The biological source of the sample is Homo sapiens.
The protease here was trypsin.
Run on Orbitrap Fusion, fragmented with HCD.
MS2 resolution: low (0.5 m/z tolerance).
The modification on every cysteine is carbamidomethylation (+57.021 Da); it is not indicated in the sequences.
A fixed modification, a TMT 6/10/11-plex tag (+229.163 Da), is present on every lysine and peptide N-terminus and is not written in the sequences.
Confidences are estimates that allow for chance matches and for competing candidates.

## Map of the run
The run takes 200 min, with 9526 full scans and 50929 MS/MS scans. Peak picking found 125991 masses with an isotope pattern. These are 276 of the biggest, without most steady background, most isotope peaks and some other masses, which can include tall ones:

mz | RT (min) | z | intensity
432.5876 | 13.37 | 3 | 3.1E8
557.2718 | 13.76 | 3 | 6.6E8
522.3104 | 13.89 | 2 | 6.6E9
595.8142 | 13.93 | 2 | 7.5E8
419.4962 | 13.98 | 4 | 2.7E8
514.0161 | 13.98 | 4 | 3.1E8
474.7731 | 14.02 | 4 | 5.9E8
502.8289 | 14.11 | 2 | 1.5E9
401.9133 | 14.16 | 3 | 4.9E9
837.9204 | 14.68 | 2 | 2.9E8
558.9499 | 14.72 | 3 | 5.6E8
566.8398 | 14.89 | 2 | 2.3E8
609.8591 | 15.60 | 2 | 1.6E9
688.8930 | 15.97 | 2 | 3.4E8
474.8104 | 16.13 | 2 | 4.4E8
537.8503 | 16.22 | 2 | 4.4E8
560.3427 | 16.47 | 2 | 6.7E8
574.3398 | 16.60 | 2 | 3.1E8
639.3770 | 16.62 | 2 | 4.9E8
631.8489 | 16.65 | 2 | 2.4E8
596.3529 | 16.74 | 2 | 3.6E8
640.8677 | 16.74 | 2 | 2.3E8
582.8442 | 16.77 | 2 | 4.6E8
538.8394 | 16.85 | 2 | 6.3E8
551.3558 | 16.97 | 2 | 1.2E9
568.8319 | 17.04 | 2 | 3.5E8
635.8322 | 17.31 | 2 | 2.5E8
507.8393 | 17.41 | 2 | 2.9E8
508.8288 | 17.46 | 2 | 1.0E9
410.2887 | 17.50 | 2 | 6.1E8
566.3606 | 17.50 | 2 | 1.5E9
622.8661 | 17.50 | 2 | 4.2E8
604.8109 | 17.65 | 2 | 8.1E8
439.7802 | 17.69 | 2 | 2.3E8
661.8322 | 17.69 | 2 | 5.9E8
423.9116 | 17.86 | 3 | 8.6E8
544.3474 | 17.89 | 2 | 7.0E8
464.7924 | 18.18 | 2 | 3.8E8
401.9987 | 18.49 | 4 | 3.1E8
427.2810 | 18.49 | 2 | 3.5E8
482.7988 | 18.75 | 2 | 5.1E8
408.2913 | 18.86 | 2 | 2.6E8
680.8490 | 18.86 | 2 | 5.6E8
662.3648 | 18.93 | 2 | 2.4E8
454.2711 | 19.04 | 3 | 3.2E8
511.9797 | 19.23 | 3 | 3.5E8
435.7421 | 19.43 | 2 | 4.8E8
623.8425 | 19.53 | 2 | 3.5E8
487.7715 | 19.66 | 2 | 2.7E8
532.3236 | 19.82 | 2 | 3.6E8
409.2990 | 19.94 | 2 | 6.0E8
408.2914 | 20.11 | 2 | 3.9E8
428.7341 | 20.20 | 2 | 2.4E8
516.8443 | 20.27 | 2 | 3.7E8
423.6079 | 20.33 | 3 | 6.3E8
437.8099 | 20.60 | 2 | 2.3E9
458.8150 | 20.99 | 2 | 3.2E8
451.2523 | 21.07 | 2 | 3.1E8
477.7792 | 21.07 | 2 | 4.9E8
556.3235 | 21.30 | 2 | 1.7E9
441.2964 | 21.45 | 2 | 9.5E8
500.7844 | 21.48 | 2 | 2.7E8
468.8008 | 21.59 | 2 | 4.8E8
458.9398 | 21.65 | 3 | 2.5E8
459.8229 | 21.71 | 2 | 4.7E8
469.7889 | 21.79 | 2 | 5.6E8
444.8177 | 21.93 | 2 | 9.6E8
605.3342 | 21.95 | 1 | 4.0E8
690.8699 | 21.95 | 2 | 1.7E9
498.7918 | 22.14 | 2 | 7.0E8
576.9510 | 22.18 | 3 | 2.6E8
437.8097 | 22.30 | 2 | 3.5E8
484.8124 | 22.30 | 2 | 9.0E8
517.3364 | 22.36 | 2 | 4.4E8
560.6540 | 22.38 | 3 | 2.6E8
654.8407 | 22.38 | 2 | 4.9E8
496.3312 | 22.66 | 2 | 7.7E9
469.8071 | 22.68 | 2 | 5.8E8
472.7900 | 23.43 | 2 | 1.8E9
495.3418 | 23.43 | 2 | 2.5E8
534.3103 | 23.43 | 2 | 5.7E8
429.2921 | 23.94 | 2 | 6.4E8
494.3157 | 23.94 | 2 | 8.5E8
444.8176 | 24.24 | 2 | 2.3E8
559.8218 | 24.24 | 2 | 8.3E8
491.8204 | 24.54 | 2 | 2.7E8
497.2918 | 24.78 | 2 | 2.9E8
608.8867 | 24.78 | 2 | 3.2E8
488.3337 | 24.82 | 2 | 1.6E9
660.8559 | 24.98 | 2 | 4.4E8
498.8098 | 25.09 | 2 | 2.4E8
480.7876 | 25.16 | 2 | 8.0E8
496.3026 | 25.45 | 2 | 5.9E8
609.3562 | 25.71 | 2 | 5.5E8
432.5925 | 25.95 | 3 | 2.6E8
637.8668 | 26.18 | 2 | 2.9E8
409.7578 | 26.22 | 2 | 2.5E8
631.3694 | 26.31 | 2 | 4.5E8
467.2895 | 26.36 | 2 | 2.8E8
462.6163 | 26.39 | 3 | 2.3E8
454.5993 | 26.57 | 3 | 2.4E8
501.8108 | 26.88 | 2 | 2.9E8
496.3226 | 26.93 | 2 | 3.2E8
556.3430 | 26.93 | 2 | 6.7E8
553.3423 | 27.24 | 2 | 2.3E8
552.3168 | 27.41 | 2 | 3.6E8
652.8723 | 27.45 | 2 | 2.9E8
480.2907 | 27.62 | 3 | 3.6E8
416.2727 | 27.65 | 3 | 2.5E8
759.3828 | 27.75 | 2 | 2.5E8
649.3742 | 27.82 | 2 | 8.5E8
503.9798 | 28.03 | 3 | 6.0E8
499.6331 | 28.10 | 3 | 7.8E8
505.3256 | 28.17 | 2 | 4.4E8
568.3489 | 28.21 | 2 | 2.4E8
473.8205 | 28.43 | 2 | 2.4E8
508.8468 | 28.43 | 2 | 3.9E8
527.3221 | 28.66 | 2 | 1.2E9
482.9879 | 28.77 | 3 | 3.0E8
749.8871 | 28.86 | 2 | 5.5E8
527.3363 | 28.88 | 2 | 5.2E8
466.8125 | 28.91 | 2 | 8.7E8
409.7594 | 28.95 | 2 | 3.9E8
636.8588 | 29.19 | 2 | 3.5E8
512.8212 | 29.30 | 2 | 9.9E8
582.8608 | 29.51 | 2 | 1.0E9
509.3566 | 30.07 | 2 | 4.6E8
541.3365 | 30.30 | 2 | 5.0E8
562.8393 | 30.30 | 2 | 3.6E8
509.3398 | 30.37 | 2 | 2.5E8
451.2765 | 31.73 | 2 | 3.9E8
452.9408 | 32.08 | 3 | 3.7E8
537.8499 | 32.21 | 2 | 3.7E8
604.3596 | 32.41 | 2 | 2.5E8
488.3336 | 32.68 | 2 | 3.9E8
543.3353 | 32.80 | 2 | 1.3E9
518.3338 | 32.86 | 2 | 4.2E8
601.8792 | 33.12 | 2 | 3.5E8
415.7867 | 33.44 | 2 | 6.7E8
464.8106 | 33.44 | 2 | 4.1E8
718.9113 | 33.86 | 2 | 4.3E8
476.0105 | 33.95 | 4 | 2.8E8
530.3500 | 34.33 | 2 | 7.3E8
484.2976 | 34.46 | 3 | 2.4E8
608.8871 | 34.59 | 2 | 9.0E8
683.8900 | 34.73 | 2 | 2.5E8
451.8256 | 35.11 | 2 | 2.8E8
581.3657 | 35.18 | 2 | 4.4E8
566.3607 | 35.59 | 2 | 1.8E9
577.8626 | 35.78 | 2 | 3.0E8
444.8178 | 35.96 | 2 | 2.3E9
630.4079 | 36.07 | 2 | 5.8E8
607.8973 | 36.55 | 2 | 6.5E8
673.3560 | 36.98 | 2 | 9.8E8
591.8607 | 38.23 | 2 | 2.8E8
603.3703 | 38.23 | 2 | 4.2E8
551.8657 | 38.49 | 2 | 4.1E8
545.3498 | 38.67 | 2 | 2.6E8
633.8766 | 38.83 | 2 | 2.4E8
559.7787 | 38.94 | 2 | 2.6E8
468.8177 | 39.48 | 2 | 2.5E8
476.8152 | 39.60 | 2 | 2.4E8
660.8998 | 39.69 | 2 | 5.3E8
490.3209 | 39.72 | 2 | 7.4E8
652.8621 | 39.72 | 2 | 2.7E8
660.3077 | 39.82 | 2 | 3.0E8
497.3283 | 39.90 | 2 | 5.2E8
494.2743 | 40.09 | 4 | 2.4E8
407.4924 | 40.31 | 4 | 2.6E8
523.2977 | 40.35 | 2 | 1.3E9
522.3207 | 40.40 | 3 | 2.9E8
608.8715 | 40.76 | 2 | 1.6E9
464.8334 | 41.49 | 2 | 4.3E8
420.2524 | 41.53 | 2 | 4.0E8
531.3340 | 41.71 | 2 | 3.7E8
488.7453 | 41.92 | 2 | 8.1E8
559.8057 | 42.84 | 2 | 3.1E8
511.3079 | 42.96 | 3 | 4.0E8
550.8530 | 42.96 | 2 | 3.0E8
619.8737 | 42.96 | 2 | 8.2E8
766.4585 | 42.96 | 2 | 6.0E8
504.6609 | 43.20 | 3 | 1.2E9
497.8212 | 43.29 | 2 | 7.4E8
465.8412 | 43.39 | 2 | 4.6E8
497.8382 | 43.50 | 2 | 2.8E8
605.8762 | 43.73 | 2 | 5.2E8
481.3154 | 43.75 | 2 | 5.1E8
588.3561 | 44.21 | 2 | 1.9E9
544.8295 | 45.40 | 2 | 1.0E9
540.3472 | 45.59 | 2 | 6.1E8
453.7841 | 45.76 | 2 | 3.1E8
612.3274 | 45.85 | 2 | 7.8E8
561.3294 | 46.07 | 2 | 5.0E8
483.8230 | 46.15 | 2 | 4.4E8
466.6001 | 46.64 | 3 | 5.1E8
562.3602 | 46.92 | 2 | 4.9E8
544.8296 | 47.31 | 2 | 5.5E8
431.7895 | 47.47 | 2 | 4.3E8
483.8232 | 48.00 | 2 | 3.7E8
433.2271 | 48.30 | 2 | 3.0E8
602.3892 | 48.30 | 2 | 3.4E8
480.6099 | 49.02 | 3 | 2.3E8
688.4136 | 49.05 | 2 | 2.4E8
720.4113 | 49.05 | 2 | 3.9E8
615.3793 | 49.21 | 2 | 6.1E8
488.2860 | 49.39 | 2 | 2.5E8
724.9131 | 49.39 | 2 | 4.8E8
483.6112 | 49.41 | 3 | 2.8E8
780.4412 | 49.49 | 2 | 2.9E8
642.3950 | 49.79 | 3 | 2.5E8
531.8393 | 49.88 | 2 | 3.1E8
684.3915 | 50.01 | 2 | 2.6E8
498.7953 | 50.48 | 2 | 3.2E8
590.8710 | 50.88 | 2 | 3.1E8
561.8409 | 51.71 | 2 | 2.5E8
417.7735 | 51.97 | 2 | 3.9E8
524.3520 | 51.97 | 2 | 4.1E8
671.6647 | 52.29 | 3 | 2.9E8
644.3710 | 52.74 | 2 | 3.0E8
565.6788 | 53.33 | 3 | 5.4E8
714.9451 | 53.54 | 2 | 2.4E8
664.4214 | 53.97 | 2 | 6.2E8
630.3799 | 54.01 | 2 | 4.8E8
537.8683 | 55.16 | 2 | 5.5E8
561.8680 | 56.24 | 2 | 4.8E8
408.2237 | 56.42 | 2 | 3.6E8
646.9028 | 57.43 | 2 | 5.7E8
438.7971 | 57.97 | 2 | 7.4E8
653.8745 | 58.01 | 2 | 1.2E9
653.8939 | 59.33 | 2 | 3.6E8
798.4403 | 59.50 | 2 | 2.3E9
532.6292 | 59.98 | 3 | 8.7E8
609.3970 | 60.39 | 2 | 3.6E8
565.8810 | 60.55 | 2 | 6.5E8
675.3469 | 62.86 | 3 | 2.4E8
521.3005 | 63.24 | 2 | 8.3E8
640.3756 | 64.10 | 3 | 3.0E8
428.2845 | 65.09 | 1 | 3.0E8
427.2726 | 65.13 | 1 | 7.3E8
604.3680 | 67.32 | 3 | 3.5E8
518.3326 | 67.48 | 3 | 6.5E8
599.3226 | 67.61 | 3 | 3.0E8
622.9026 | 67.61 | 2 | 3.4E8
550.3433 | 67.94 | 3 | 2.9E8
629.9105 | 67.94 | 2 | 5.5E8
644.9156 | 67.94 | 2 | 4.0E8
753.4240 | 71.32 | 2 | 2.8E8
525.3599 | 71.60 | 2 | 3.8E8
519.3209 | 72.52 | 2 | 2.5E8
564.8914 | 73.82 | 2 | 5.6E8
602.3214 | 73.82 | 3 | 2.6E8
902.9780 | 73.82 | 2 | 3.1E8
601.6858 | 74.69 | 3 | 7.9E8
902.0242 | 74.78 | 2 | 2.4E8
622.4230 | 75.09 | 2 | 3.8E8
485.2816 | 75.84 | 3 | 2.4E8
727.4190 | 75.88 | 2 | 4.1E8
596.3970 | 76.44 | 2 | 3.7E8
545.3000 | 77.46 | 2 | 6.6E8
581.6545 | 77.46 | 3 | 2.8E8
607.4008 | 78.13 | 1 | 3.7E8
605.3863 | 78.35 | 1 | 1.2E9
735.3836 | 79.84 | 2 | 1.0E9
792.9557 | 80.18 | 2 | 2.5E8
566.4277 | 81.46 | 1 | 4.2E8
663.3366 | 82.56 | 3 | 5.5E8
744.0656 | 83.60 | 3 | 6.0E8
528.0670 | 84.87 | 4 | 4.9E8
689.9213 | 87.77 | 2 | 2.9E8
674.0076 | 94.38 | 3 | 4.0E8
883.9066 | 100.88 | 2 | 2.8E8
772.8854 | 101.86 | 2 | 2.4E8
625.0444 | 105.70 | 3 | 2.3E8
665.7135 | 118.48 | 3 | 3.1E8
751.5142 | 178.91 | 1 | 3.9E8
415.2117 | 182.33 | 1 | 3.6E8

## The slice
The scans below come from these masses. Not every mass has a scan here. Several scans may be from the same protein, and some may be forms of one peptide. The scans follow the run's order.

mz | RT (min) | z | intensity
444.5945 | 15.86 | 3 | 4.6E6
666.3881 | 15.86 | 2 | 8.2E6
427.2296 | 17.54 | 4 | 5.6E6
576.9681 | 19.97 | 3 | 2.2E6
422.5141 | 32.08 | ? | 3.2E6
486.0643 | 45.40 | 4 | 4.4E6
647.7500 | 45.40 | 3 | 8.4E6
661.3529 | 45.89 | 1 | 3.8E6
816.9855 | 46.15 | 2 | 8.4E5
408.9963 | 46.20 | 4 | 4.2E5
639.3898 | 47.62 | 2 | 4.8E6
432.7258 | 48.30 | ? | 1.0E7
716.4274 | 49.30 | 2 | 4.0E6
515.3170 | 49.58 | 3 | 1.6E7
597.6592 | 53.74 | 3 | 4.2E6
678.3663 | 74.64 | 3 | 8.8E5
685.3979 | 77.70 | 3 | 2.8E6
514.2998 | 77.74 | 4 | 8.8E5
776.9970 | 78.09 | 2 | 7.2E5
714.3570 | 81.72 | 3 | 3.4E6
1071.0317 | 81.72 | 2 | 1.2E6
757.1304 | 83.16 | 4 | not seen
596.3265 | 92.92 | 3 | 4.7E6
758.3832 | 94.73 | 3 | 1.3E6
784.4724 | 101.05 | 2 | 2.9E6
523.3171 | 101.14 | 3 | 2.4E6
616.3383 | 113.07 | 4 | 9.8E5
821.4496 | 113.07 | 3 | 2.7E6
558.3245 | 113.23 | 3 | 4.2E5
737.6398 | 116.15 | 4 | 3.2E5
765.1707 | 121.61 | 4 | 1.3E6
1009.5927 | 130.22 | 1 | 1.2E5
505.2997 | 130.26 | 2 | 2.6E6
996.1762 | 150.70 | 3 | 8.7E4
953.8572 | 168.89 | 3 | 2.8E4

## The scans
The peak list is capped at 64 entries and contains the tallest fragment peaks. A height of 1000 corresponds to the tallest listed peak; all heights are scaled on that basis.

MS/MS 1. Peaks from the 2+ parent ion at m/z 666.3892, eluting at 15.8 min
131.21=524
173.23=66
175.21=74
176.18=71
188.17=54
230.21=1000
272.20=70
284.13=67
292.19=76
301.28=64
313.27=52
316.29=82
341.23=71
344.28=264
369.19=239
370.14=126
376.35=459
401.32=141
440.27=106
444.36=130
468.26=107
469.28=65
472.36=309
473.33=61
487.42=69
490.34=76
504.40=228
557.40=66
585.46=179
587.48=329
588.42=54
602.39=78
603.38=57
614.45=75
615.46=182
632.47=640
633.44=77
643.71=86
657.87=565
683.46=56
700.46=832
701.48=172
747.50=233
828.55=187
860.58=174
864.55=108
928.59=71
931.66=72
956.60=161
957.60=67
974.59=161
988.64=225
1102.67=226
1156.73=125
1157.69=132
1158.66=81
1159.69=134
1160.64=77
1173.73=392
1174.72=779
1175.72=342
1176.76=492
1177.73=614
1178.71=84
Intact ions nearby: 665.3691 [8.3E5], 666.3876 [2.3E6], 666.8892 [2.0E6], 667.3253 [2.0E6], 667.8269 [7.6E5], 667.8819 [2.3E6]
Fragment ions: 376.35 = y1 +K; 504.40 = y2 +Q; 632.47 = y3 +Q; 747.50 = y4 +D; 860.58 = y5 +L; 931.66 = y6 +A; 988.64 = y7 +G; 344.28 = b1 +N; 401.32 = b2 +G; 472.36 = b3 +A; 585.46 = b4 +L; 700.46 = b5 +D; 828.55 = b6 +Q; 956.60 = b7 +Q; 487.42 = y2-NH3; 614.45 = y3-H2O; 615.46 = y3-NH3; 683.46 = b5-NH3; 316.29 = a1; 444.36 = a3; 557.40 = a4; 928.59 = a7; 657.87 = precursor-H2O^2; 473.33 = b3 13C; 633.44 = y3 13C; 701.48 = b5 13C; 957.60 = b7 13C
Sequence: NGALDQQK (99%)
Source protein: Nucleoprotein TPR (TPR, P12270)

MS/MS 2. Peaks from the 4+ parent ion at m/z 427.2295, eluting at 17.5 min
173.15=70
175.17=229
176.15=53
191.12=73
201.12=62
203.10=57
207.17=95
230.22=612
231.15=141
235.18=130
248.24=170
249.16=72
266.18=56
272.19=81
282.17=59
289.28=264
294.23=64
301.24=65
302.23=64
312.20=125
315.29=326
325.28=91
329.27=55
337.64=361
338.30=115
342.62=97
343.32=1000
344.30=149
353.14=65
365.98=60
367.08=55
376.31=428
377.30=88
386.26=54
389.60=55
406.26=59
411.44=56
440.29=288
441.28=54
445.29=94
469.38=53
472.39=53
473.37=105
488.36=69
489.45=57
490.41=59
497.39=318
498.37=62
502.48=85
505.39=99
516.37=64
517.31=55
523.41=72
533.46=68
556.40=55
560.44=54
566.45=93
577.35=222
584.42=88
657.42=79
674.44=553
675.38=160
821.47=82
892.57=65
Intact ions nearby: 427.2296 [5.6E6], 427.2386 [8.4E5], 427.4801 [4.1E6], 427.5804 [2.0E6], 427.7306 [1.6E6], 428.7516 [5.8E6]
Fragment ions: 175.17 = y1 +R; 312.20 = y2 +H; 440.29 = y3 +Q; 577.35 = y4 +H; 289.28 = y4^2; 674.44 = y5 +P; 337.64 = y5^2; 821.47 = y6 +F; 411.44 = y6^2; 892.57 = y7 +A; 343.32 = b1 +I; 497.39 = b3 +PG; 584.42 = b4 +S; 294.23 = y2-H2O; 502.48 = y8-H2O^2; 566.45 = b4-H2O; 315.29 = a1; 469.38 = a3; 441.28 = y3 13C; 498.37 = b3 13C; 675.38 = y5 13C
Sequence: IPGSTEAFPHQHR (99%)
Source protein: Paired amphipathic helix protein Sin3a (SIN3A, Q96ST3)

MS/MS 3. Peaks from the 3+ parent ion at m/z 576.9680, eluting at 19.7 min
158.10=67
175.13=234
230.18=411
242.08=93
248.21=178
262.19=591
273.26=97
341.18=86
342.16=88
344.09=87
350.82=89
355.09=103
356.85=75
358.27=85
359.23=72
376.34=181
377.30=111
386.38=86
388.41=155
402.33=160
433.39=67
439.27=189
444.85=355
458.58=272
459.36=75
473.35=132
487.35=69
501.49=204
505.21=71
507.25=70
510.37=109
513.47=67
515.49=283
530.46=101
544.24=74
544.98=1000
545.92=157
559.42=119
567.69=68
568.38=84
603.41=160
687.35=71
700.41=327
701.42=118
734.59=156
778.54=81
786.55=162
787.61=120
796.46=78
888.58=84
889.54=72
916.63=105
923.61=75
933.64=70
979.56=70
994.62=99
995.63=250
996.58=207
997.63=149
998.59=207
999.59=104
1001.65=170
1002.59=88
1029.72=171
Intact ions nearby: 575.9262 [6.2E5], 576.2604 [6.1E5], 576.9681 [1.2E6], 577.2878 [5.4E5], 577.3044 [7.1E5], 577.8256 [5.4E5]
Fragment ions: 175.13 = y1 +R; 262.19 = y2 +S; 603.41 = y5 +PED; 700.41 = y6 +P; 350.82 = y6^2; 544.24 = y9^2 +CLL; 386.38 = b1 +R; 402.33 = b4^2 +EQC; 916.63 = b5 +L; 1029.72 = b6 +L; 734.59 = b10^2; 158.10 = y1-NH3; 796.46 = y7-NH3; 786.55 = b4-NH3; 487.35 = a2; 888.58 = a5; 515.49 = b2 or b6^2; 701.42 = y6 13C
Sequence: REQCLLPPEDSR (99%)
Source protein: Catechol O-methyltransferase domain-containing protein 1 (COMTD1, Q86VU5)

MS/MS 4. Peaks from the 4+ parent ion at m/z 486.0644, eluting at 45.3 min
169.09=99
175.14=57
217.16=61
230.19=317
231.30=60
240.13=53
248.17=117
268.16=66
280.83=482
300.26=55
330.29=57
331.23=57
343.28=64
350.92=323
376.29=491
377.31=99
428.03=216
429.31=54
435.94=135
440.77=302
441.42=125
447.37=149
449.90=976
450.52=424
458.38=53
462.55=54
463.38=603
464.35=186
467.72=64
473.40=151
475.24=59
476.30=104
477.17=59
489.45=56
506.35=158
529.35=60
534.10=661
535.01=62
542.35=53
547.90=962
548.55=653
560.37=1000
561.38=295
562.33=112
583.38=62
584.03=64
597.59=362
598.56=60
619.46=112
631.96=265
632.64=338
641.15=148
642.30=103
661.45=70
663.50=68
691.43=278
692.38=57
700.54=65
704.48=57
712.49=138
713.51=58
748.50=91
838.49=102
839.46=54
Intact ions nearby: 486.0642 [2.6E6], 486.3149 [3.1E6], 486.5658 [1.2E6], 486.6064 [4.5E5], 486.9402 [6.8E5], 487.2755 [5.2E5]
Fragment ions: 376.29 = y1 +K; 463.38 = y2 +S; 560.37 = y3 +P; 280.83 = y3^2; 661.45 = y4 +T; 331.23 = y4^2; 748.50 = y5 +S; 534.10 = y11^3; 343.28 = b1 +I; 700.54 = b2 +K; 350.92 = b2^2; 449.90 = b4^2 +PT; 547.90 = b6^2 +PV; 597.59 = b7^2 +V; 641.15 = b8^2 +S; 691.43 = b9^2 +T; 542.35 = y3-H2O; 631.96 = b8-H2O^2; 377.31 = y1 13C; 464.35 = y2 13C; 561.38 = y3 13C
Sequence: IKPTPVVSTPSK (99%)
Source protein: Nucleoprotein TPR (TPR, P12270)

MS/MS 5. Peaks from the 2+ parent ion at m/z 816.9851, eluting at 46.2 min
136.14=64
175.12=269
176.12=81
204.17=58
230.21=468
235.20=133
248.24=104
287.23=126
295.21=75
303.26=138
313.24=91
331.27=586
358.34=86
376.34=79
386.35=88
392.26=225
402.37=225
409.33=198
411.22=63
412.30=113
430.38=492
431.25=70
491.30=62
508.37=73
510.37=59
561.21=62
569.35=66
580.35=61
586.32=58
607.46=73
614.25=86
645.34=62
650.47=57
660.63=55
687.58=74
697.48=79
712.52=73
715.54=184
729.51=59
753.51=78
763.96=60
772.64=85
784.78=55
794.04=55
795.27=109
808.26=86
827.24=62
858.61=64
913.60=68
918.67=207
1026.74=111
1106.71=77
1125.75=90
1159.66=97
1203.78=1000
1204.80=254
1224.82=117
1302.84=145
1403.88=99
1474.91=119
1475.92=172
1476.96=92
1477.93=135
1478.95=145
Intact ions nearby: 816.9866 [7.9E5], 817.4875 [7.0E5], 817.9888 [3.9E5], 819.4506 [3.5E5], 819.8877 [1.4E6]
Fragment ions: 175.12 = y1 +R; 409.33 = y3 +PH; 508.37 = y4 +V; 607.46 = y5 +V; 918.67 = y8 +PTL; 1106.71 = y10 +ST; 1203.78 = y11 +P; 1302.84 = y12 +V; 331.27 = b1 +T; 430.38 = b2 +V; 715.54 = b5 +PST; 913.60 = b7 +PT; 1026.74 = b8 +L; 1125.75 = b9 +V; 1224.82 = b10 +V; 295.21 = y2-NH3; 392.26 = y3-NH3; 491.30 = y4-NH3; 412.30 = b2-H2O; 697.48 = b5-H2O; 303.26 = a1; 402.37 = a2; 586.32 = a4; 687.58 = a5; 808.26 = precursor-H2O^2; 431.25 = b2 13C; 1204.80 = y11 13C
Sequence: TVPSTPTLVVPHR (99%)
Source protein: Nucleoprotein TPR (TPR, P12270)

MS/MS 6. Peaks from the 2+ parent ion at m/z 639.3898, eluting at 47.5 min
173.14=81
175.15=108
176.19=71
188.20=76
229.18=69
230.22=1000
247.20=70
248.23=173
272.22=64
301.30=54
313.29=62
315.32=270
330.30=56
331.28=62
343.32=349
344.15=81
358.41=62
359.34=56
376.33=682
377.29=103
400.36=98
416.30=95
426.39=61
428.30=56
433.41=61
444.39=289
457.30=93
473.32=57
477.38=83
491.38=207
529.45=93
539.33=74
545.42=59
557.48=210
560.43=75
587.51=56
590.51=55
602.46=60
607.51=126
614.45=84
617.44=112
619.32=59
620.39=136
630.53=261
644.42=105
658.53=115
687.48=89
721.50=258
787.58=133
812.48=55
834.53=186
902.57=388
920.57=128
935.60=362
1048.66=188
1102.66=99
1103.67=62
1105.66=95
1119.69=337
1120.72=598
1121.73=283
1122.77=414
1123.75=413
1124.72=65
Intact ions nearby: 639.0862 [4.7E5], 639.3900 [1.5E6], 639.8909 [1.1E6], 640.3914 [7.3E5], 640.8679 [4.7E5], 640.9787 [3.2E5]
Fragment ions: 376.33 = y1 +K; 491.38 = y2 +D; 620.39 = y3 +E; 721.50 = y4 +T; 834.53 = y5 +L; 935.60 = y6 +T; 343.32 = b1 +L; 444.39 = b2 +T; 557.48 = b3 +L; 658.53 = b4 +T; 787.58 = b5 +E; 902.57 = b6 +D; 358.41 = y1-H2O; 473.32 = y2-H2O; 602.46 = y3-H2O; 426.39 = b2-H2O; 539.33 = b3-H2O; 315.32 = a1; 416.30 = a2; 529.45 = a3; 377.29 = y1 13C
Sequence: LTLTEDK (99%)
Source protein: POC1 centriolar protein homolog A (POC1A, Q8NBT0) (or a close relative)

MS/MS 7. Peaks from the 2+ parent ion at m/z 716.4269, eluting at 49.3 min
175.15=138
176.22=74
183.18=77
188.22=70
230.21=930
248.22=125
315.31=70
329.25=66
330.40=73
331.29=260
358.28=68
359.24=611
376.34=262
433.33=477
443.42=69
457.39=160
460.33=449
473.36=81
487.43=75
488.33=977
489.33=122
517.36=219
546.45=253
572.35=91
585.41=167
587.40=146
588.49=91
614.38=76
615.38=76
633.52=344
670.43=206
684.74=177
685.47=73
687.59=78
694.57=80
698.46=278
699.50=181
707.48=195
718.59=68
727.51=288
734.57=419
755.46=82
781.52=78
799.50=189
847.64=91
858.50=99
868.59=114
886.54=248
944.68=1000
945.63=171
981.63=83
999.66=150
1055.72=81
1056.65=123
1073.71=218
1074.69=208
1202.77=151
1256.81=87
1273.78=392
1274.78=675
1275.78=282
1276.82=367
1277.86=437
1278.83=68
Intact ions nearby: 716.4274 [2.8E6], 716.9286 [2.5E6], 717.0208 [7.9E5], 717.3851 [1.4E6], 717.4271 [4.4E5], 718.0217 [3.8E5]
Fragment ions: 376.34 = y1 +K; 433.33 = y2 +G; 546.45 = y3 +L; 633.52 = y4 +S; 734.57 = y5 +T; 847.64 = y6 +I; 944.68 = y7 +P; 1073.71 = y8 +E; 359.24 = b1 +E; 488.33 = b2 +E; 585.41 = b3 +P; 698.46 = b4 +I; 799.50 = b5 +T; 886.54 = b6 +S; 999.66 = b7 +L; 1056.65 = b8 +G; 358.28 = y1-H2O; 615.38 = y4-H2O; 1055.72 = y8-H2O; 781.52 = b5-H2O; 868.59 = b6-H2O; 981.63 = b7-H2O; 331.29 = a1; 460.33 = a2; 670.43 = a4; 858.50 = a6; 707.48 = precursor-H2O^2; 489.33 = b2 13C; 945.63 = y7 13C
Sequence: EEPITSLGK (99%)
Source protein: SH2 domain-containing protein 4A (SH2D4A, Q9H788)

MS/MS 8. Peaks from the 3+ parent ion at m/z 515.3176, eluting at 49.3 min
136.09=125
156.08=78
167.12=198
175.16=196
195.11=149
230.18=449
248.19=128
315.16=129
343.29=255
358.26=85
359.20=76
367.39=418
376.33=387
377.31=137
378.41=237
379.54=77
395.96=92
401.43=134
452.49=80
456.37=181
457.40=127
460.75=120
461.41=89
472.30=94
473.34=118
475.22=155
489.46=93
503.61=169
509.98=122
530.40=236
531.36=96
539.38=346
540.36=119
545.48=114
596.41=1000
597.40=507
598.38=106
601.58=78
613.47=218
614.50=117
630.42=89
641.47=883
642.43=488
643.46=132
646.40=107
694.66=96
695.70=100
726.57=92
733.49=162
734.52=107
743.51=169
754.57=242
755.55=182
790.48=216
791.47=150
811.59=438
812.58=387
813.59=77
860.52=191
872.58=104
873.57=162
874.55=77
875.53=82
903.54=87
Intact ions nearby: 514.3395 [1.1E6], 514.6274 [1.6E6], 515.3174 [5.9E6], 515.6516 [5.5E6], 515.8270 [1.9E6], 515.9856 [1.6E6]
Fragment ions: 376.33 = y1 +K; 539.38 = y2 +Y; 596.41 = y3 +G; 733.49 = y4 +H; 367.39 = y4^2; 790.48 = y5 +G; 395.96 = y5^2; 903.54 = y6 +I; 452.49 = y6^2; 601.58 = y9^2 +LGQ; 343.29 = b1 +I; 456.37 = b2 +L; 641.47 = b4 +GQ; 754.57 = b5 +I; 811.59 = b6 +G; 503.61 = b8^2 +HG; 613.47 = a4; 136.09 = imm(Y); 377.31 = y1 13C; 540.36 = y2 13C; 597.40 = y3 13C; 642.43 = b4 13C
Sequence: ILGQIGHGYK (99%)
Source protein: Short/branched chain specific acyl-CoA dehydrogenase, mitochondrial (ACADSB, P45954)

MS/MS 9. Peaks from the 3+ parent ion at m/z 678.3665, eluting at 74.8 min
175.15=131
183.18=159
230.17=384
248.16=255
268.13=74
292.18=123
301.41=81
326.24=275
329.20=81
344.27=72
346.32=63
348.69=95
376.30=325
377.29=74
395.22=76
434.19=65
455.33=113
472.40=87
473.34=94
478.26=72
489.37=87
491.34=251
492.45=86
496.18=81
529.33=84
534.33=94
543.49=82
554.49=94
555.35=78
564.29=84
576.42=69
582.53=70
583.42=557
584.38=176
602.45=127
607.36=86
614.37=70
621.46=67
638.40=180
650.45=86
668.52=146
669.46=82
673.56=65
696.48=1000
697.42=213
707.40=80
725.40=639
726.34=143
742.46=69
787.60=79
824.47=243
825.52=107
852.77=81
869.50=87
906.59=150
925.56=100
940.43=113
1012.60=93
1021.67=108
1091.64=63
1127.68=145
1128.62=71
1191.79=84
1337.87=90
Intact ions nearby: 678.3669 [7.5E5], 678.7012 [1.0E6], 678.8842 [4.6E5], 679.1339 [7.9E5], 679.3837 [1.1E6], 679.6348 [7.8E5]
Fragment ions: 175.15 = y1 +R; 434.19 = y4 +AST; 491.34 = y5 +G; 638.40 = y6 +F; 725.40 = y7 +S; 824.47 = y8 +V; 925.56 = y9 +T; 1012.60 = y10 +S; 1127.68 = y11 +D; 564.29 = y11^2; 1337.87 = y13 +PI; 455.33 = b2 +PQ; 583.42 = b3 +Q; 696.48 = b4 +I; 906.59 = b6 +PI; 1021.67 = b7 +D; 346.32 = y3-NH3; 473.34 = y5-H2O; 707.40 = y7-H2O; 1091.64 = b8-NH3; 668.52 = a4; 492.45 = y5 13C; 584.38 = b3 13C; 697.42 = b4 13C; 726.34 = y7 13C; 825.52 = y8 13C; 1128.62 = y11 13C
Sequence: PQQIPIDSTVSFGASTR (99%)
Source protein: Nuclear inhibitor of protein phosphatase 1 (PPP1R8, Q12972)

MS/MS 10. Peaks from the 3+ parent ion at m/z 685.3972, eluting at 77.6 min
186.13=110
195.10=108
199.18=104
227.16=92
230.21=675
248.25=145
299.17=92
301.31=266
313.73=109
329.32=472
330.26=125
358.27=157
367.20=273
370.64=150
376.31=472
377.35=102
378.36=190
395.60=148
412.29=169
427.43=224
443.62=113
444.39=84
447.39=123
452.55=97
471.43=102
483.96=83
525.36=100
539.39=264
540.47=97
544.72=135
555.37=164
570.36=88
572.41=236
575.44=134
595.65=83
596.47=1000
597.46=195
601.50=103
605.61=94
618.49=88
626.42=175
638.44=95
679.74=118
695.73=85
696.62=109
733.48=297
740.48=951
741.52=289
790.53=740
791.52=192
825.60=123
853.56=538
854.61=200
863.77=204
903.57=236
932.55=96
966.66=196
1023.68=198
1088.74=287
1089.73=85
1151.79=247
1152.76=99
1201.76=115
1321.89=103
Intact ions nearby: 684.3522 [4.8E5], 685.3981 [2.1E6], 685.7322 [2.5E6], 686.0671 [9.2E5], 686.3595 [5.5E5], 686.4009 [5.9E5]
Compared with scan 8, the neutral mass is about 510.24 Da heavier. Shared peaks include that scan's y1, y2, y3, y4, y5, y6, y6^2 and y9^2. Moved by the same mass: that scan's b1 to 853.56 (b6 here), b2 to 966.66 (b7 here), b4 to 1151.79 (b9 here), b6 to 1321.89 (b11 here).
Fragment ions: 376.31 = y1 +K; 539.39 = y2 +Y; 596.47 = y3 +G; 733.48 = y4 +H; 790.53 = y5 +G; 903.57 = y6 +I; 452.55 = y6^2; 1088.74 = y8 +GQ; 544.72 = y8^2; 1201.76 = y9 +L; 601.50 = y9^2; 863.77 = y14^2; 329.32 = b1 +V; 555.37 = b3 +PE; 626.42 = b4 +A; 740.48 = b5 +N; 853.56 = b6 +I; 966.66 = b7 +L; 483.96 = b7^2; 1023.68 = b8 +G; 1151.79 = b9 +Q; 1321.89 = b11 +IG; 301.31 = a1; 825.60 = a6; 679.74 = precursor-H2O^3; 377.35 = y1 13C; 540.47 = y2 13C; 597.46 = y3 13C; 741.52 = b5 13C; 791.52 = y5 13C; 854.61 = b6 13C; 1089.73 = y8 13C; 1152.76 = b9 13C
Sequence: VPEANILGQIGHGYK (99%)
Source protein: Short/branched chain specific acyl-CoA dehydrogenase, mitochondrial (ACADSB, P45954)

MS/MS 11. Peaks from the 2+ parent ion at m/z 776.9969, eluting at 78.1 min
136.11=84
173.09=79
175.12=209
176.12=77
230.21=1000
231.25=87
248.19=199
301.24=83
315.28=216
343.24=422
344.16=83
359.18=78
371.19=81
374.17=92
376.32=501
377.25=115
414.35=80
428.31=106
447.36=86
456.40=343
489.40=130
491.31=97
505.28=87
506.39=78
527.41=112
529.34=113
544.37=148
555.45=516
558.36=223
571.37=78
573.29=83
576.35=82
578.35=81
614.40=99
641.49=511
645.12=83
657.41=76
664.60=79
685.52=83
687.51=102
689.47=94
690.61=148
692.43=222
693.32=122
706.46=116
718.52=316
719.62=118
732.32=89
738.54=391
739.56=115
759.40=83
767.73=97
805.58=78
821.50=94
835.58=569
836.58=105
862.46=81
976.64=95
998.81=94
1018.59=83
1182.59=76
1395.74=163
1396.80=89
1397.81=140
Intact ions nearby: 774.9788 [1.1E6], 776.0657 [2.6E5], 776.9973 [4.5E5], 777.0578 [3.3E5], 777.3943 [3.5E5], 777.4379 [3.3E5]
Fragment ions: 376.32 = y1 +K; 447.36 = y2 +A; 544.37 = y3 +P; 641.49 = y4 +P; 738.54 = y5 +P; 835.58 = y6 +P; 343.24 = b1 +L; 456.40 = b2 +I; 555.45 = b3 +V; 718.52 = b4 +Y; 359.18 = y1-NH3; 315.28 = a1; 428.31 = a2; 690.61 = a4; 527.41 = y3-NH3 or a3; 136.11 = imm(Y); 377.25 = y1 13C; 719.62 = b4 13C; 739.56 = y5 13C; 836.58 = y6 13C
Sequence: LIVYPPPPAK (99%)
Source protein: Sentrin-specific protease 6 (SENP6, Q9GZR1)

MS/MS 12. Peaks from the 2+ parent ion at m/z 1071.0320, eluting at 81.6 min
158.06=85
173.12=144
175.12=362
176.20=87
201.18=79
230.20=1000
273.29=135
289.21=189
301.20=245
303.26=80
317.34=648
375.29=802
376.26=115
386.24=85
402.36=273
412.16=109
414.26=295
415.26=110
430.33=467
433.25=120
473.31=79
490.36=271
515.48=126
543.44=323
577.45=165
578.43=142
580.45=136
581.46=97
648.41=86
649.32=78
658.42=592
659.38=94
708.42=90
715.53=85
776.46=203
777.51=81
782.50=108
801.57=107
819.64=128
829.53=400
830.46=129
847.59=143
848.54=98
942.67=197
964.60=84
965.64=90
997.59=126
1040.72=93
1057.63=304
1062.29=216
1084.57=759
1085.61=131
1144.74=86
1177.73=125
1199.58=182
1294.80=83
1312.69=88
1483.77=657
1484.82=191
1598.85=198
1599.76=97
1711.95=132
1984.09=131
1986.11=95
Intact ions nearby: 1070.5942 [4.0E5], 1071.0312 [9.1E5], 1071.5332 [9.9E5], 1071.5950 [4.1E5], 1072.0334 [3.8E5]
Fragment ions: 175.12 = y1 +R; 375.29 = y3 +SL; 490.36 = y4 +D; 782.50 = y6 +YE; 997.59 = y8 +SQ; 1084.57 = y9 +S; 1199.58 = y10 +D; 1312.69 = y11 +I; 1483.77 = y13 +GN; 1598.85 = y14 +D; 1711.95 = y15 +L; 317.34 = b1 +S; 430.33 = b2 +L; 543.44 = b3 +L; 658.42 = b4 +D; 715.53 = b5 +G; 829.53 = b6 +N; 942.67 = b7 +I; 1057.63 = b8 +D; 1144.74 = b9 +S; 473.31 = y4-NH3; 847.59 = y15-H2O^2; 289.21 = a1; 402.36 = a2; 515.48 = a3; 801.57 = a6; 1062.29 = precursor-H2O^2; 376.26 = y3 13C; 659.38 = b4 13C; 830.46 = b6 13C; 1085.61 = y9 13C; 1484.82 = y13 13C; 1599.76 = y14 13C
Sequence: SLLDGNIDSSQYEDSLR (99%)
Source protein: Paired amphipathic helix protein Sin3a (SIN3A, Q96ST3)

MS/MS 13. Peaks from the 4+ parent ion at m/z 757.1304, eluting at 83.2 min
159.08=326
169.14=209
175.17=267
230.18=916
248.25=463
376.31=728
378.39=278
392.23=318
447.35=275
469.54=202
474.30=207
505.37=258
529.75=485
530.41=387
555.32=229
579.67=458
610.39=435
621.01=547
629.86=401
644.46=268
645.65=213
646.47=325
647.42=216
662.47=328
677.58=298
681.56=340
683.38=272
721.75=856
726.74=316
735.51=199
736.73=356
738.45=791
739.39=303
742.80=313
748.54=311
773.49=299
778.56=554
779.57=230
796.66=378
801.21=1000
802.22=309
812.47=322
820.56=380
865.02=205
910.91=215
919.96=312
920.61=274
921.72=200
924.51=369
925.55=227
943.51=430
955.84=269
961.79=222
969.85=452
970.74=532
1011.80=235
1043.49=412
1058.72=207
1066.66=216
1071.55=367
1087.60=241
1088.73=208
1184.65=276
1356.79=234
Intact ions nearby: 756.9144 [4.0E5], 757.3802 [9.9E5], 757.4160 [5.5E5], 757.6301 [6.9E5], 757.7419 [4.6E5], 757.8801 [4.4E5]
Fragment ions: 175.17 = y1 +R; 555.32 = y4 +HNE; 683.38 = y5 +Q; 812.47 = y6 +E; 943.51 = y7 +M; 1071.55 = y8 +Q; 1184.65 = y9 +L; 748.54 = y18^3; 646.47 = b4; 392.23 = b5^2 +H; 1058.72 = b7 +FQ; 529.75 = b7^2; 629.86 = b9^2 +VT; 801.21 = b12^2 +LND
Sequence: EVTSHFQVTLNDIQLQMEQHNER (99%)
Source protein: Alpha-taxilin (TXLNA, P40222)

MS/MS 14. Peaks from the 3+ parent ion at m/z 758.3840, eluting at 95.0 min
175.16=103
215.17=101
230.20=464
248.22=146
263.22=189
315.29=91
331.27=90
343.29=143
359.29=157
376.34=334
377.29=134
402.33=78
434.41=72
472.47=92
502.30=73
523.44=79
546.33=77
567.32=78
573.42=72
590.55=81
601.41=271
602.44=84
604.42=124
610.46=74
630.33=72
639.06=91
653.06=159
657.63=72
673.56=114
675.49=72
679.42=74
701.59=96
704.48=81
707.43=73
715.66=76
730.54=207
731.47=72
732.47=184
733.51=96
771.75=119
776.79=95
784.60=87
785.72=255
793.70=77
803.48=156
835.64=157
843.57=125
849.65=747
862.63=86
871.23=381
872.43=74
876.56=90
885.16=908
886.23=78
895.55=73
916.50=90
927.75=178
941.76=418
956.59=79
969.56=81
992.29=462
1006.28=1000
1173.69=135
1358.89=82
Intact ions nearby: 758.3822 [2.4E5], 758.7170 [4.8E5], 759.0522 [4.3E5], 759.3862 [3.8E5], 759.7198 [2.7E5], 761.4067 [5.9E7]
Fragment ions: 263.22 = y2 +IM; 969.56 = y9; 771.75 = y14^2; 359.29 = b1 +E; 472.47 = b2 +I; 601.41 = b3 +E; 732.47 = b4 +M; 803.48 = b5 +A; 402.33 = b5^2; 653.06 = b9^2; 701.59 = b10^2 +P; 785.72 = b12^2 +PA; 849.65 = b13^2 +Q; 885.16 = b14^2 +A; 941.76 = b15^2 +L; 1006.28 = b16^2 +E; 331.27 = a1; 573.42 = a3; 704.48 = y6 or a4; 602.44 = b3 13C; 733.51 = b4 13C
Sequence: EIEMASEERPPAQALEIM (99%)
Source protein: Microtubule-associated protein 4 (MAP4, P27816)

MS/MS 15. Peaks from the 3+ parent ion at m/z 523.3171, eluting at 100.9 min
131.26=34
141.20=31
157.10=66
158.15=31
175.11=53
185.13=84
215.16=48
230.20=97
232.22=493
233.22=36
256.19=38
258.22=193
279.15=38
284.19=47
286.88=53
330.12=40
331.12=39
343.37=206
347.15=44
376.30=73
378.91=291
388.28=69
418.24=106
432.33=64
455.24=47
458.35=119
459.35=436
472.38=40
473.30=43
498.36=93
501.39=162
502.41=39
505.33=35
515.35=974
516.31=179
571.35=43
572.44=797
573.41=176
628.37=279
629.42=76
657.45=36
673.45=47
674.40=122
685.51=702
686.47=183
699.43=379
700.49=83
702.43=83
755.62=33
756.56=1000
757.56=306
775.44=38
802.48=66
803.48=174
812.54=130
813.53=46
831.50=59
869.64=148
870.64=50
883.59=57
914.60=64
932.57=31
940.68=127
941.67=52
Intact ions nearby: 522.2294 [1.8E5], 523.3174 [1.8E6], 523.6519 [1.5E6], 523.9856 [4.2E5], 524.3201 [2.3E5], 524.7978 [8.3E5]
Fragment ions: 175.11 = y1 +R; 232.22 = y2 +G; 347.15 = y3 +D; 418.24 = y4 +A; 515.35 = y5 +P; 258.22 = y5^2; 628.37 = y6 +L; 699.43 = y7 +A; 812.54 = y8 +L; 883.59 = y9 +A; 388.28 = b2 +SA; 501.39 = b3 +L; 572.44 = b4 +A; 685.51 = b5 +L; 343.37 = b5^2; 756.56 = b6 +A; 378.91 = b6^2; 869.64 = b7 +L; 940.68 = b8 +A; 215.16 = y2-NH3; 473.30 = a3; 498.36 = y5-NH3 or y10^2; 502.41 = b3 13C; 516.31 = y5 13C; 573.41 = b4 13C; 629.42 = y6 13C; 686.47 = b5 13C; 700.49 = y7 13C; 757.56 = b6 13C; 813.53 = y8 13C; 870.64 = b7 13C; 941.67 = b8 13C
Sequence: SALALALALPADGR (99%)
Source protein: Catechol O-methyltransferase domain-containing protein 1 (COMTD1, Q86VU5)

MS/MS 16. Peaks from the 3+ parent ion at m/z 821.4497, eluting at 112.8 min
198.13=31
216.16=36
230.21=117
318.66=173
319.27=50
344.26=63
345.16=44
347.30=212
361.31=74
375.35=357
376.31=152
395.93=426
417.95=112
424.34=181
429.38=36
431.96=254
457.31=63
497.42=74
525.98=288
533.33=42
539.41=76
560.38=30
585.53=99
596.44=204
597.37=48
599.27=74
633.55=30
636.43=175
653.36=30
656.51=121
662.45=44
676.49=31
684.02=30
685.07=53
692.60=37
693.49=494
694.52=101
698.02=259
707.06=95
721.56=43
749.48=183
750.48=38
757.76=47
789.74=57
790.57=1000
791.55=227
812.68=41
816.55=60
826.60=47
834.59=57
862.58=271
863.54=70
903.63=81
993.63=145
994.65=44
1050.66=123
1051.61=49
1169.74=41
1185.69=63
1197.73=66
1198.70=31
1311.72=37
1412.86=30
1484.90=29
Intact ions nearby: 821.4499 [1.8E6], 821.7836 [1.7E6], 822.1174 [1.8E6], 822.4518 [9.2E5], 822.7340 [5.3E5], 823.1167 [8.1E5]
Fragment ions: 376.31 = y1 +K; 539.41 = y2 +Y; 596.44 = y3 +G; 693.49 = y4 +P; 347.30 = y4^2; 790.57 = y5 +P; 395.93 = y5^2; 903.63 = y6 +L; 633.55 = y9^2 +NTF; 424.34 = b2 +GH; 636.43 = b4 +PD; 318.66 = b4^2; 749.48 = b5 +L; 375.35 = b5^2; 862.58 = b6 +I; 431.96 = b6^2; 993.63 = b7 +M; 497.42 = b7^2; 1197.73 = b9 +GF; 1311.72 = b10 +N; 656.51 = b10^2; 676.49 = y4-NH3; 834.59 = a6; 525.98 = b8^2 or y7^2; 698.02 = b11-H2O^2 or y10-H2O^2; 707.06 = b11^2 or y10^2; 1050.66 = y7 or b8; 597.37 = y3 13C; 694.52 = y4 13C; 750.48 = b5 13C; 791.55 = y5 13C; 863.54 = b6 13C; 994.65 = b7 13C; 1198.70 = b9 13C
Sequence: GHPDLIMGFNTFLPPGYK (99%)
Source protein: Paired amphipathic helix protein Sin3a (SIN3A, Q96ST3)

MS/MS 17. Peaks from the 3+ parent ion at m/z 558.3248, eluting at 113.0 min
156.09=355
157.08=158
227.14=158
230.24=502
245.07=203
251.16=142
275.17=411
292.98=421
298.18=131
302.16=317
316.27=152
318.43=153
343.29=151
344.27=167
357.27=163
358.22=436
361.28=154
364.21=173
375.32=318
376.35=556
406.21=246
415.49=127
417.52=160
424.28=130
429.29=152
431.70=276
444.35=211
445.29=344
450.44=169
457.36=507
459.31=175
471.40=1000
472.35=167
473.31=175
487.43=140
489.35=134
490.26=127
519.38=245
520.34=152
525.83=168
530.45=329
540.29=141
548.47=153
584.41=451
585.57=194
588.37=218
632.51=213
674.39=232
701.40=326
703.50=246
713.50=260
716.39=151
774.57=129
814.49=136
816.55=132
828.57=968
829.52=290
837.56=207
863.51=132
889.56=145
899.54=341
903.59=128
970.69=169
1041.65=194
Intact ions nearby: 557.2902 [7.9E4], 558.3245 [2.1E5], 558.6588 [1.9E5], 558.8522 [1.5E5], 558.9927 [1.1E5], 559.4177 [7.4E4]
Fragment ions: 156.09 = y1 +H; 406.21 = y3 +IH; 519.38 = y4 +I; 632.51 = y5 +L; 703.50 = y6 +A; 774.57 = y7 +A; 364.21 = y10^3 +EDA; 358.22 = b1 +Q; 471.40 = b2 +I; 584.41 = b3 +L; 713.50 = b4 +E; 828.57 = b5 +D; 899.54 = b6 +A; 450.44 = b6^2; 970.69 = b7 +A; 1041.65 = b8 +A; 275.17 = y2-H2O; 472.35 = b2 13C; 585.57 = b3 13C; 829.52 = b5 13C
Sequence: QILEDAAALIIHH (99%)
Source protein: Paired amphipathic helix protein Sin3a (SIN3A, Q96ST3)

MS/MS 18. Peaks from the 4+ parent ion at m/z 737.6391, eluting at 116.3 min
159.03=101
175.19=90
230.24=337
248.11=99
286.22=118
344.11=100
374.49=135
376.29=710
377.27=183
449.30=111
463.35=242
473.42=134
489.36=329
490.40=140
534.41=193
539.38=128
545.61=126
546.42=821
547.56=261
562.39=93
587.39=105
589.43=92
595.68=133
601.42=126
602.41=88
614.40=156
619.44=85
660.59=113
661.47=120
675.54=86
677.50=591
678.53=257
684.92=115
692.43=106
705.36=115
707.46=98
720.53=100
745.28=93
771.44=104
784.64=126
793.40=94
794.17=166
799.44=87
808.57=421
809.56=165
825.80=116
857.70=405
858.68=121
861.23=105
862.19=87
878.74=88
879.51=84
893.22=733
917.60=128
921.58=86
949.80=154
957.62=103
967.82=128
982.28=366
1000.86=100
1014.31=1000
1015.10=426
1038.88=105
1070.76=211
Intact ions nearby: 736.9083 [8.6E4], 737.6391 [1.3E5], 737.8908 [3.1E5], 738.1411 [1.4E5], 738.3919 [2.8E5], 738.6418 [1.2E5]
Fragment ions: 376.29 = y1 +K; 489.36 = y2 +L; 546.42 = y3 +G; 677.50 = y4 +M; 808.57 = y5 +M; 921.58 = y6 +I; 601.42 = b3 +EIE; 793.40 = b12^2; 857.70 = b13^2 +Q; 893.22 = b14^2 +A; 949.80 = b15^2 +L; 1014.31 = b16^2 +E; 1070.76 = b17^2 +I; 377.27 = y1 13C; 490.40 = y2 13C; 547.56 = y3 13C; 678.53 = y4 13C; 809.56 = y5 13C
Sequence: EIEM[Oxidation]ASEERPPAQALEIMMGLK (99%)
Source protein: Microtubule-associated protein 4 (MAP4, P27816)

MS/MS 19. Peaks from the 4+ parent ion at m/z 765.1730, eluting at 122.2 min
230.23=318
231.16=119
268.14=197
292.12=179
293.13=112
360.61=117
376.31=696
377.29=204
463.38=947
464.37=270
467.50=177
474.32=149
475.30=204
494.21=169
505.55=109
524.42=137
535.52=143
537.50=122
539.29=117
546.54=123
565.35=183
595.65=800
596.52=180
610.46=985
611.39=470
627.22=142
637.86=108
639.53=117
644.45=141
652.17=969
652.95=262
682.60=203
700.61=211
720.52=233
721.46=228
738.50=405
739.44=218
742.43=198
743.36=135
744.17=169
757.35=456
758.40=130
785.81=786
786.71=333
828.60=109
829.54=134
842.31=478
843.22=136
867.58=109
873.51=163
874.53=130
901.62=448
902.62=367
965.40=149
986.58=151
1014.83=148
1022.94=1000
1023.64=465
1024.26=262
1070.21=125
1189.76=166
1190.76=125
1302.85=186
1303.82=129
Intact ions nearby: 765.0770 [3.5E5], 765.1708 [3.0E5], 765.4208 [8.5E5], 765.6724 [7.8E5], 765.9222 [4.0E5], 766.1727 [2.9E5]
Fragment ions: 376.31 = y1 +K; 463.38 = y2 +S; 610.46 = y3 +F; 738.50 = y4 +Q; 901.62 = y5 +Y; 565.35 = y7^2 +DI; 1189.76 = b9; 595.65 = b9^2; 1302.85 = b10 +L; 652.17 = b10^2; 700.61 = b11^2 +P; 757.35 = b12^2 +L; 785.81 = b13^2 +G; 842.31 = b14^2 +L; 965.40 = b16^2 +MD; 1022.94 = b17^2 +D; 720.52 = y4-H2O; 1070.21 = b18-H2O^2; 377.29 = y1 13C; 464.37 = y2 13C; 611.39 = y3 13C; 739.44 = y4 13C; 1190.76 = b9 13C; 1303.82 = b10 13C
Sequence: IRPGGVHQDLPLGLMDDIYQFSK (99%)
Source protein: NADH dehydrogenase [ubiquinone] iron-sulfur protein 2, mitochondrial (NDUFS2, O75306)

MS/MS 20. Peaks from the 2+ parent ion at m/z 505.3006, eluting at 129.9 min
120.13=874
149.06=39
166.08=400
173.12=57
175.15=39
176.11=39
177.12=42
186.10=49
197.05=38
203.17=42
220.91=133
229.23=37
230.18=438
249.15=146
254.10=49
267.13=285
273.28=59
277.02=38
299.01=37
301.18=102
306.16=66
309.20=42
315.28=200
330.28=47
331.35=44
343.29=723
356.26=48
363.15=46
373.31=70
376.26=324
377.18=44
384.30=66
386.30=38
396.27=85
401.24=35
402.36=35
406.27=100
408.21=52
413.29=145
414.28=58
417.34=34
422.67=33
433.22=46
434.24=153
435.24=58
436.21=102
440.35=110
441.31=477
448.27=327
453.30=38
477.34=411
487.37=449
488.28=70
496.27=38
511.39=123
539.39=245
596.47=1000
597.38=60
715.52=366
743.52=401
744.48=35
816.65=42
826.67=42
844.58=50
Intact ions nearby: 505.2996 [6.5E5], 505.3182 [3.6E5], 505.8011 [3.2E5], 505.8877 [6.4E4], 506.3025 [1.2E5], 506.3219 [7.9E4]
Fragment ions: 166.08 = y1 +F; 267.13 = y2 +T; 414.28 = y3 +F; 343.29 = b1 +L; 440.35 = b2 +P; 539.39 = b3 +V; 596.47 = b4 +G; 743.52 = b5 +F; 844.58 = b6 +T; 249.15 = y2-H2O; 396.27 = y3-H2O; 453.30 = y4-H2O; 315.28 = a1; 511.39 = a3; 120.13 = imm(F); 597.38 = b4 13C; 744.48 = b5 13C
Sequence: LPVGFTF (99%)
Source protein: Hexokinase-1 (HK1, P19367)

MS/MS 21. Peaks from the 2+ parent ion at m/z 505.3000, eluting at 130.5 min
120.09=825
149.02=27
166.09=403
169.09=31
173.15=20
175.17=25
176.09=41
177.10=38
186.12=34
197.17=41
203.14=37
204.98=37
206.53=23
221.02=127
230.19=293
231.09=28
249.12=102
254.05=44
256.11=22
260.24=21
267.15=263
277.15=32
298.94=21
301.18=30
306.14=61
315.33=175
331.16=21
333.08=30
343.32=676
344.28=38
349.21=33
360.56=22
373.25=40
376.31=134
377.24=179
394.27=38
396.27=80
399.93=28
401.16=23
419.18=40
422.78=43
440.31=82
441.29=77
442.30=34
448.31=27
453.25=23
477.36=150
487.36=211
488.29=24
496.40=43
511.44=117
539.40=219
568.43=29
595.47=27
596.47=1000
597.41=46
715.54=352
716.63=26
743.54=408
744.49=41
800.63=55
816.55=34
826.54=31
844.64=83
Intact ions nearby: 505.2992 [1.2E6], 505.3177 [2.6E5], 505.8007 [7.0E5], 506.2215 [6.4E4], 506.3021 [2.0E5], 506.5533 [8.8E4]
The same precursor as scan 20. The peaks in common include scan 20's b1, b2, b3, b4, b5, b6, y1 and y2.
Fragment ions: 166.09 = y1 +F; 267.15 = y2 +T; 343.32 = b1 +L; 440.31 = b2 +P; 539.40 = b3 +V; 596.47 = b4 +G; 743.54 = b5 +F; 844.64 = b6 +T; 249.12 = y2-H2O; 396.27 = y3-H2O; 453.25 = y4-H2O; 826.54 = b6-H2O; 315.33 = a1; 511.44 = a3; 568.43 = a4; 715.54 = a5; 816.55 = a6; 120.09 = imm(F); 597.41 = b4 13C; 744.49 = b5 13C
Sequence: LPVGFTF (99%)
Source protein: Hexokinase-1 (HK1, P19367)

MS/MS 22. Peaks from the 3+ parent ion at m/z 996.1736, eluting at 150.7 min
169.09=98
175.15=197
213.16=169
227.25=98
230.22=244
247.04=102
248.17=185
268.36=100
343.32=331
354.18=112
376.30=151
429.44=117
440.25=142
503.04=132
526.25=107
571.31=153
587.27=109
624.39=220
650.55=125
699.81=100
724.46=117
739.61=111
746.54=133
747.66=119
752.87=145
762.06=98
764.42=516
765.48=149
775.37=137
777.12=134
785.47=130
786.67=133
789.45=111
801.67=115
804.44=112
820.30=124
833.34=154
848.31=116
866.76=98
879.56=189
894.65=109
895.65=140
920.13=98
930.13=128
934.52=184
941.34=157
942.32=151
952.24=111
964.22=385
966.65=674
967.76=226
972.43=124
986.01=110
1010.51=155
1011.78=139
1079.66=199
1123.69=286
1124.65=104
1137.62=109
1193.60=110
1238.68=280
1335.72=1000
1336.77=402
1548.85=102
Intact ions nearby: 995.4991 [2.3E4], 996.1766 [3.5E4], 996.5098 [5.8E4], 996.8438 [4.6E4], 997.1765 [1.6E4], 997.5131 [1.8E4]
Fragment ions: 175.15 = y1 +R; 764.42 = y6; 879.56 = y7 +D; 1010.51 = y8 +M; 1123.69 = y9 +L; 1238.68 = y10 +D; 1335.72 = y11 +P; 1548.85 = y13 +NV; 343.32 = b1 +L; 650.55 = b4 +PPL; 966.65 = b7 +NSD; 1079.66 = b8 +I; 1193.60 = b10 +GG; 777.12 = b14^2; 440.25 = y7^2 or b2; 746.54 = b5-H2O or y6-H2O; 765.48 = y6 13C; 967.76 = b7 13C; 1124.65 = y9 13C; 1336.77 = y11 13C
Sequence: LPPLNSDIGGSSANVPDLMDEFIAER (99%)
Source protein: Ral GTPase-activating protein subunit alpha-1 (RALGAPA1, Q6GYQ0)

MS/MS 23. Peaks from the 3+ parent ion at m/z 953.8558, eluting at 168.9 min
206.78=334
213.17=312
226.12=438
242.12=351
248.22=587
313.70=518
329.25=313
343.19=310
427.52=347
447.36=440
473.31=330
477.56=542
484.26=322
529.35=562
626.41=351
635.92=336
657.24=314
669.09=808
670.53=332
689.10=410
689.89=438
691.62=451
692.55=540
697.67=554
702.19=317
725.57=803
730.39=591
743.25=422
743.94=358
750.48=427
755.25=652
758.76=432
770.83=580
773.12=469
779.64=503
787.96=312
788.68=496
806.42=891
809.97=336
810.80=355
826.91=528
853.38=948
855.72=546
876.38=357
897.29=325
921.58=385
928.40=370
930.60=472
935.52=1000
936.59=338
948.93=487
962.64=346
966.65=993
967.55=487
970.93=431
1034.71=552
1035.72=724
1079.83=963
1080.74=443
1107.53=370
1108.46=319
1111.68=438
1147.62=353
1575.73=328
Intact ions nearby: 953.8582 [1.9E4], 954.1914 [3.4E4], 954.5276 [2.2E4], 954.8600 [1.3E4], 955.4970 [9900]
Fragment ions: 477.56 = y2 +TK; 691.62 = y4 +VD; 806.42 = y5 +D; 935.52 = y6 +E; 1034.71 = y7 +V; 1147.62 = y8 +L; 826.91 = y12^2; 529.35 = b3 +NNA; 626.41 = b4 +P; 725.57 = b5 +V; 853.38 = b6 +Q; 966.65 = b7 +I; 1079.83 = b8 +L; 669.09 = b10^2 +QE; 750.48 = b11^2 +Y; 936.59 = y6 13C; 967.55 = b7 13C; 1080.74 = b8 13C
Sequence: NNAPVQILQEYVNLVEDVDTK (99%)
Source protein: Spermatogenesis-defective protein 39 homolog (VIPAS39, Q9H9C1)

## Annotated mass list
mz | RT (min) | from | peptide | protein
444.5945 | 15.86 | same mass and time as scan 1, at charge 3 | NGALDQQK | TPR
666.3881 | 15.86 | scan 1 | NGALDQQK | TPR
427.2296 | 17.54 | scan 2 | IPGSTEAFPHQHR | SIN3A
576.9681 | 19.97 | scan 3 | REQCLLPPEDSR | COMTD1
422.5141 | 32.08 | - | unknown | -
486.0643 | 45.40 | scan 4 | IKPTPVVSTPSK | TPR
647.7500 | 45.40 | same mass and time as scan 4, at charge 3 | IKPTPVVSTPSK | TPR
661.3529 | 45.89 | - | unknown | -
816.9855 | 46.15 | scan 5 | TVPSTPTLVVPHR | TPR
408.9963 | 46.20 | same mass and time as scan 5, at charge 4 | TVPSTPTLVVPHR | TPR
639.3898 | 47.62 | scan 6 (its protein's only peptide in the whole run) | LTLTEDK | POC1A (or a close relative) (rests on one peptide)
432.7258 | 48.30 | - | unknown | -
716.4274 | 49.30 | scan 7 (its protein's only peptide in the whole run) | EEPITSLGK | SH2D4A (rests on one peptide)
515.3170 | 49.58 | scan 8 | ILGQIGHGYK | ACADSB
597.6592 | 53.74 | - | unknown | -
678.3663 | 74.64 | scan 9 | PQQIPIDSTVSFGASTR | PPP1R8
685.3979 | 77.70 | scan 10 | VPEANILGQIGHGYK | ACADSB
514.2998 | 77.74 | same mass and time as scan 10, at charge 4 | VPEANILGQIGHGYK | ACADSB
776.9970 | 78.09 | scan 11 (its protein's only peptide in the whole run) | LIVYPPPPAK | SENP6 (rests on one peptide)
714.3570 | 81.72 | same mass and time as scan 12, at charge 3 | SLLDGNIDSSQYEDSLR | SIN3A
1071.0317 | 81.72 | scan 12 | SLLDGNIDSSQYEDSLR | SIN3A
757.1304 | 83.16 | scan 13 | EVTSHFQVTLNDIQLQMEQHNER | TXLNA
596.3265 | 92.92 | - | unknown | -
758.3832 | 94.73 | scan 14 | EIEMASEERPPAQALEIM | MAP4
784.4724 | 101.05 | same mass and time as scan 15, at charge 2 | SALALALALPADGR | COMTD1
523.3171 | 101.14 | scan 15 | SALALALALPADGR | COMTD1
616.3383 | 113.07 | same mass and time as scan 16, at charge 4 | GHPDLIMGFNTFLPPGYK | SIN3A
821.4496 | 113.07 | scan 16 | GHPDLIMGFNTFLPPGYK | SIN3A
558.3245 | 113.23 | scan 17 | QILEDAAALIIHH | SIN3A
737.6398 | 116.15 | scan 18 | EIEM[Oxidation]ASEERPPAQALEIMMGLK | MAP4
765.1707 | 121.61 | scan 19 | IRPGGVHQDLPLGLMDDIYQFSK | NDUFS2
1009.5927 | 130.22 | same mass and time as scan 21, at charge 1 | LPVGFTF | HK1
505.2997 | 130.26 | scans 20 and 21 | LPVGFTF | HK1
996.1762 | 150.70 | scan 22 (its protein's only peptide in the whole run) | LPPLNSDIGGSSANVPDLMDEFIAER | RALGAPA1 (rests on one peptide)
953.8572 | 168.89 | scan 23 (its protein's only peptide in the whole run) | NNAPVQILQEYVNLVEDVDTK | VIPAS39 (rests on one peptide)

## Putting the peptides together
- Scans 1, 4 and 5: 3 peptides of Nucleoprotein TPR (TPR, P12270). These scans cover residues 1585-1592, 1669-1680 and 2133-2145 of its 2363 residues.
- Scans 2, 12, 16 and 17: 4 peptides of Paired amphipathic helix protein Sin3a (SIN3A, Q96ST3). These scans cover residues 20-32, 174-191, 785-797 and 968-984 of its 1273 residues.
- Scans 3 and 15: 2 peptides of Catechol O-methyltransferase domain-containing protein 1 (COMTD1, Q86VU5). These scans cover residues 42-53 and 116-129 of its 262 residues.
- Scans 8 and 10: 2 peptides of Short/branched chain specific acyl-CoA dehydrogenase, mitochondrial (ACADSB, P45954). These scans cover residues 270-284 of its 432 residues.
- Scans 14 and 18: 2 peptides of Microtubule-associated protein 4 (MAP4, P27816). These scans cover residues 225-246 of its 1152 residues.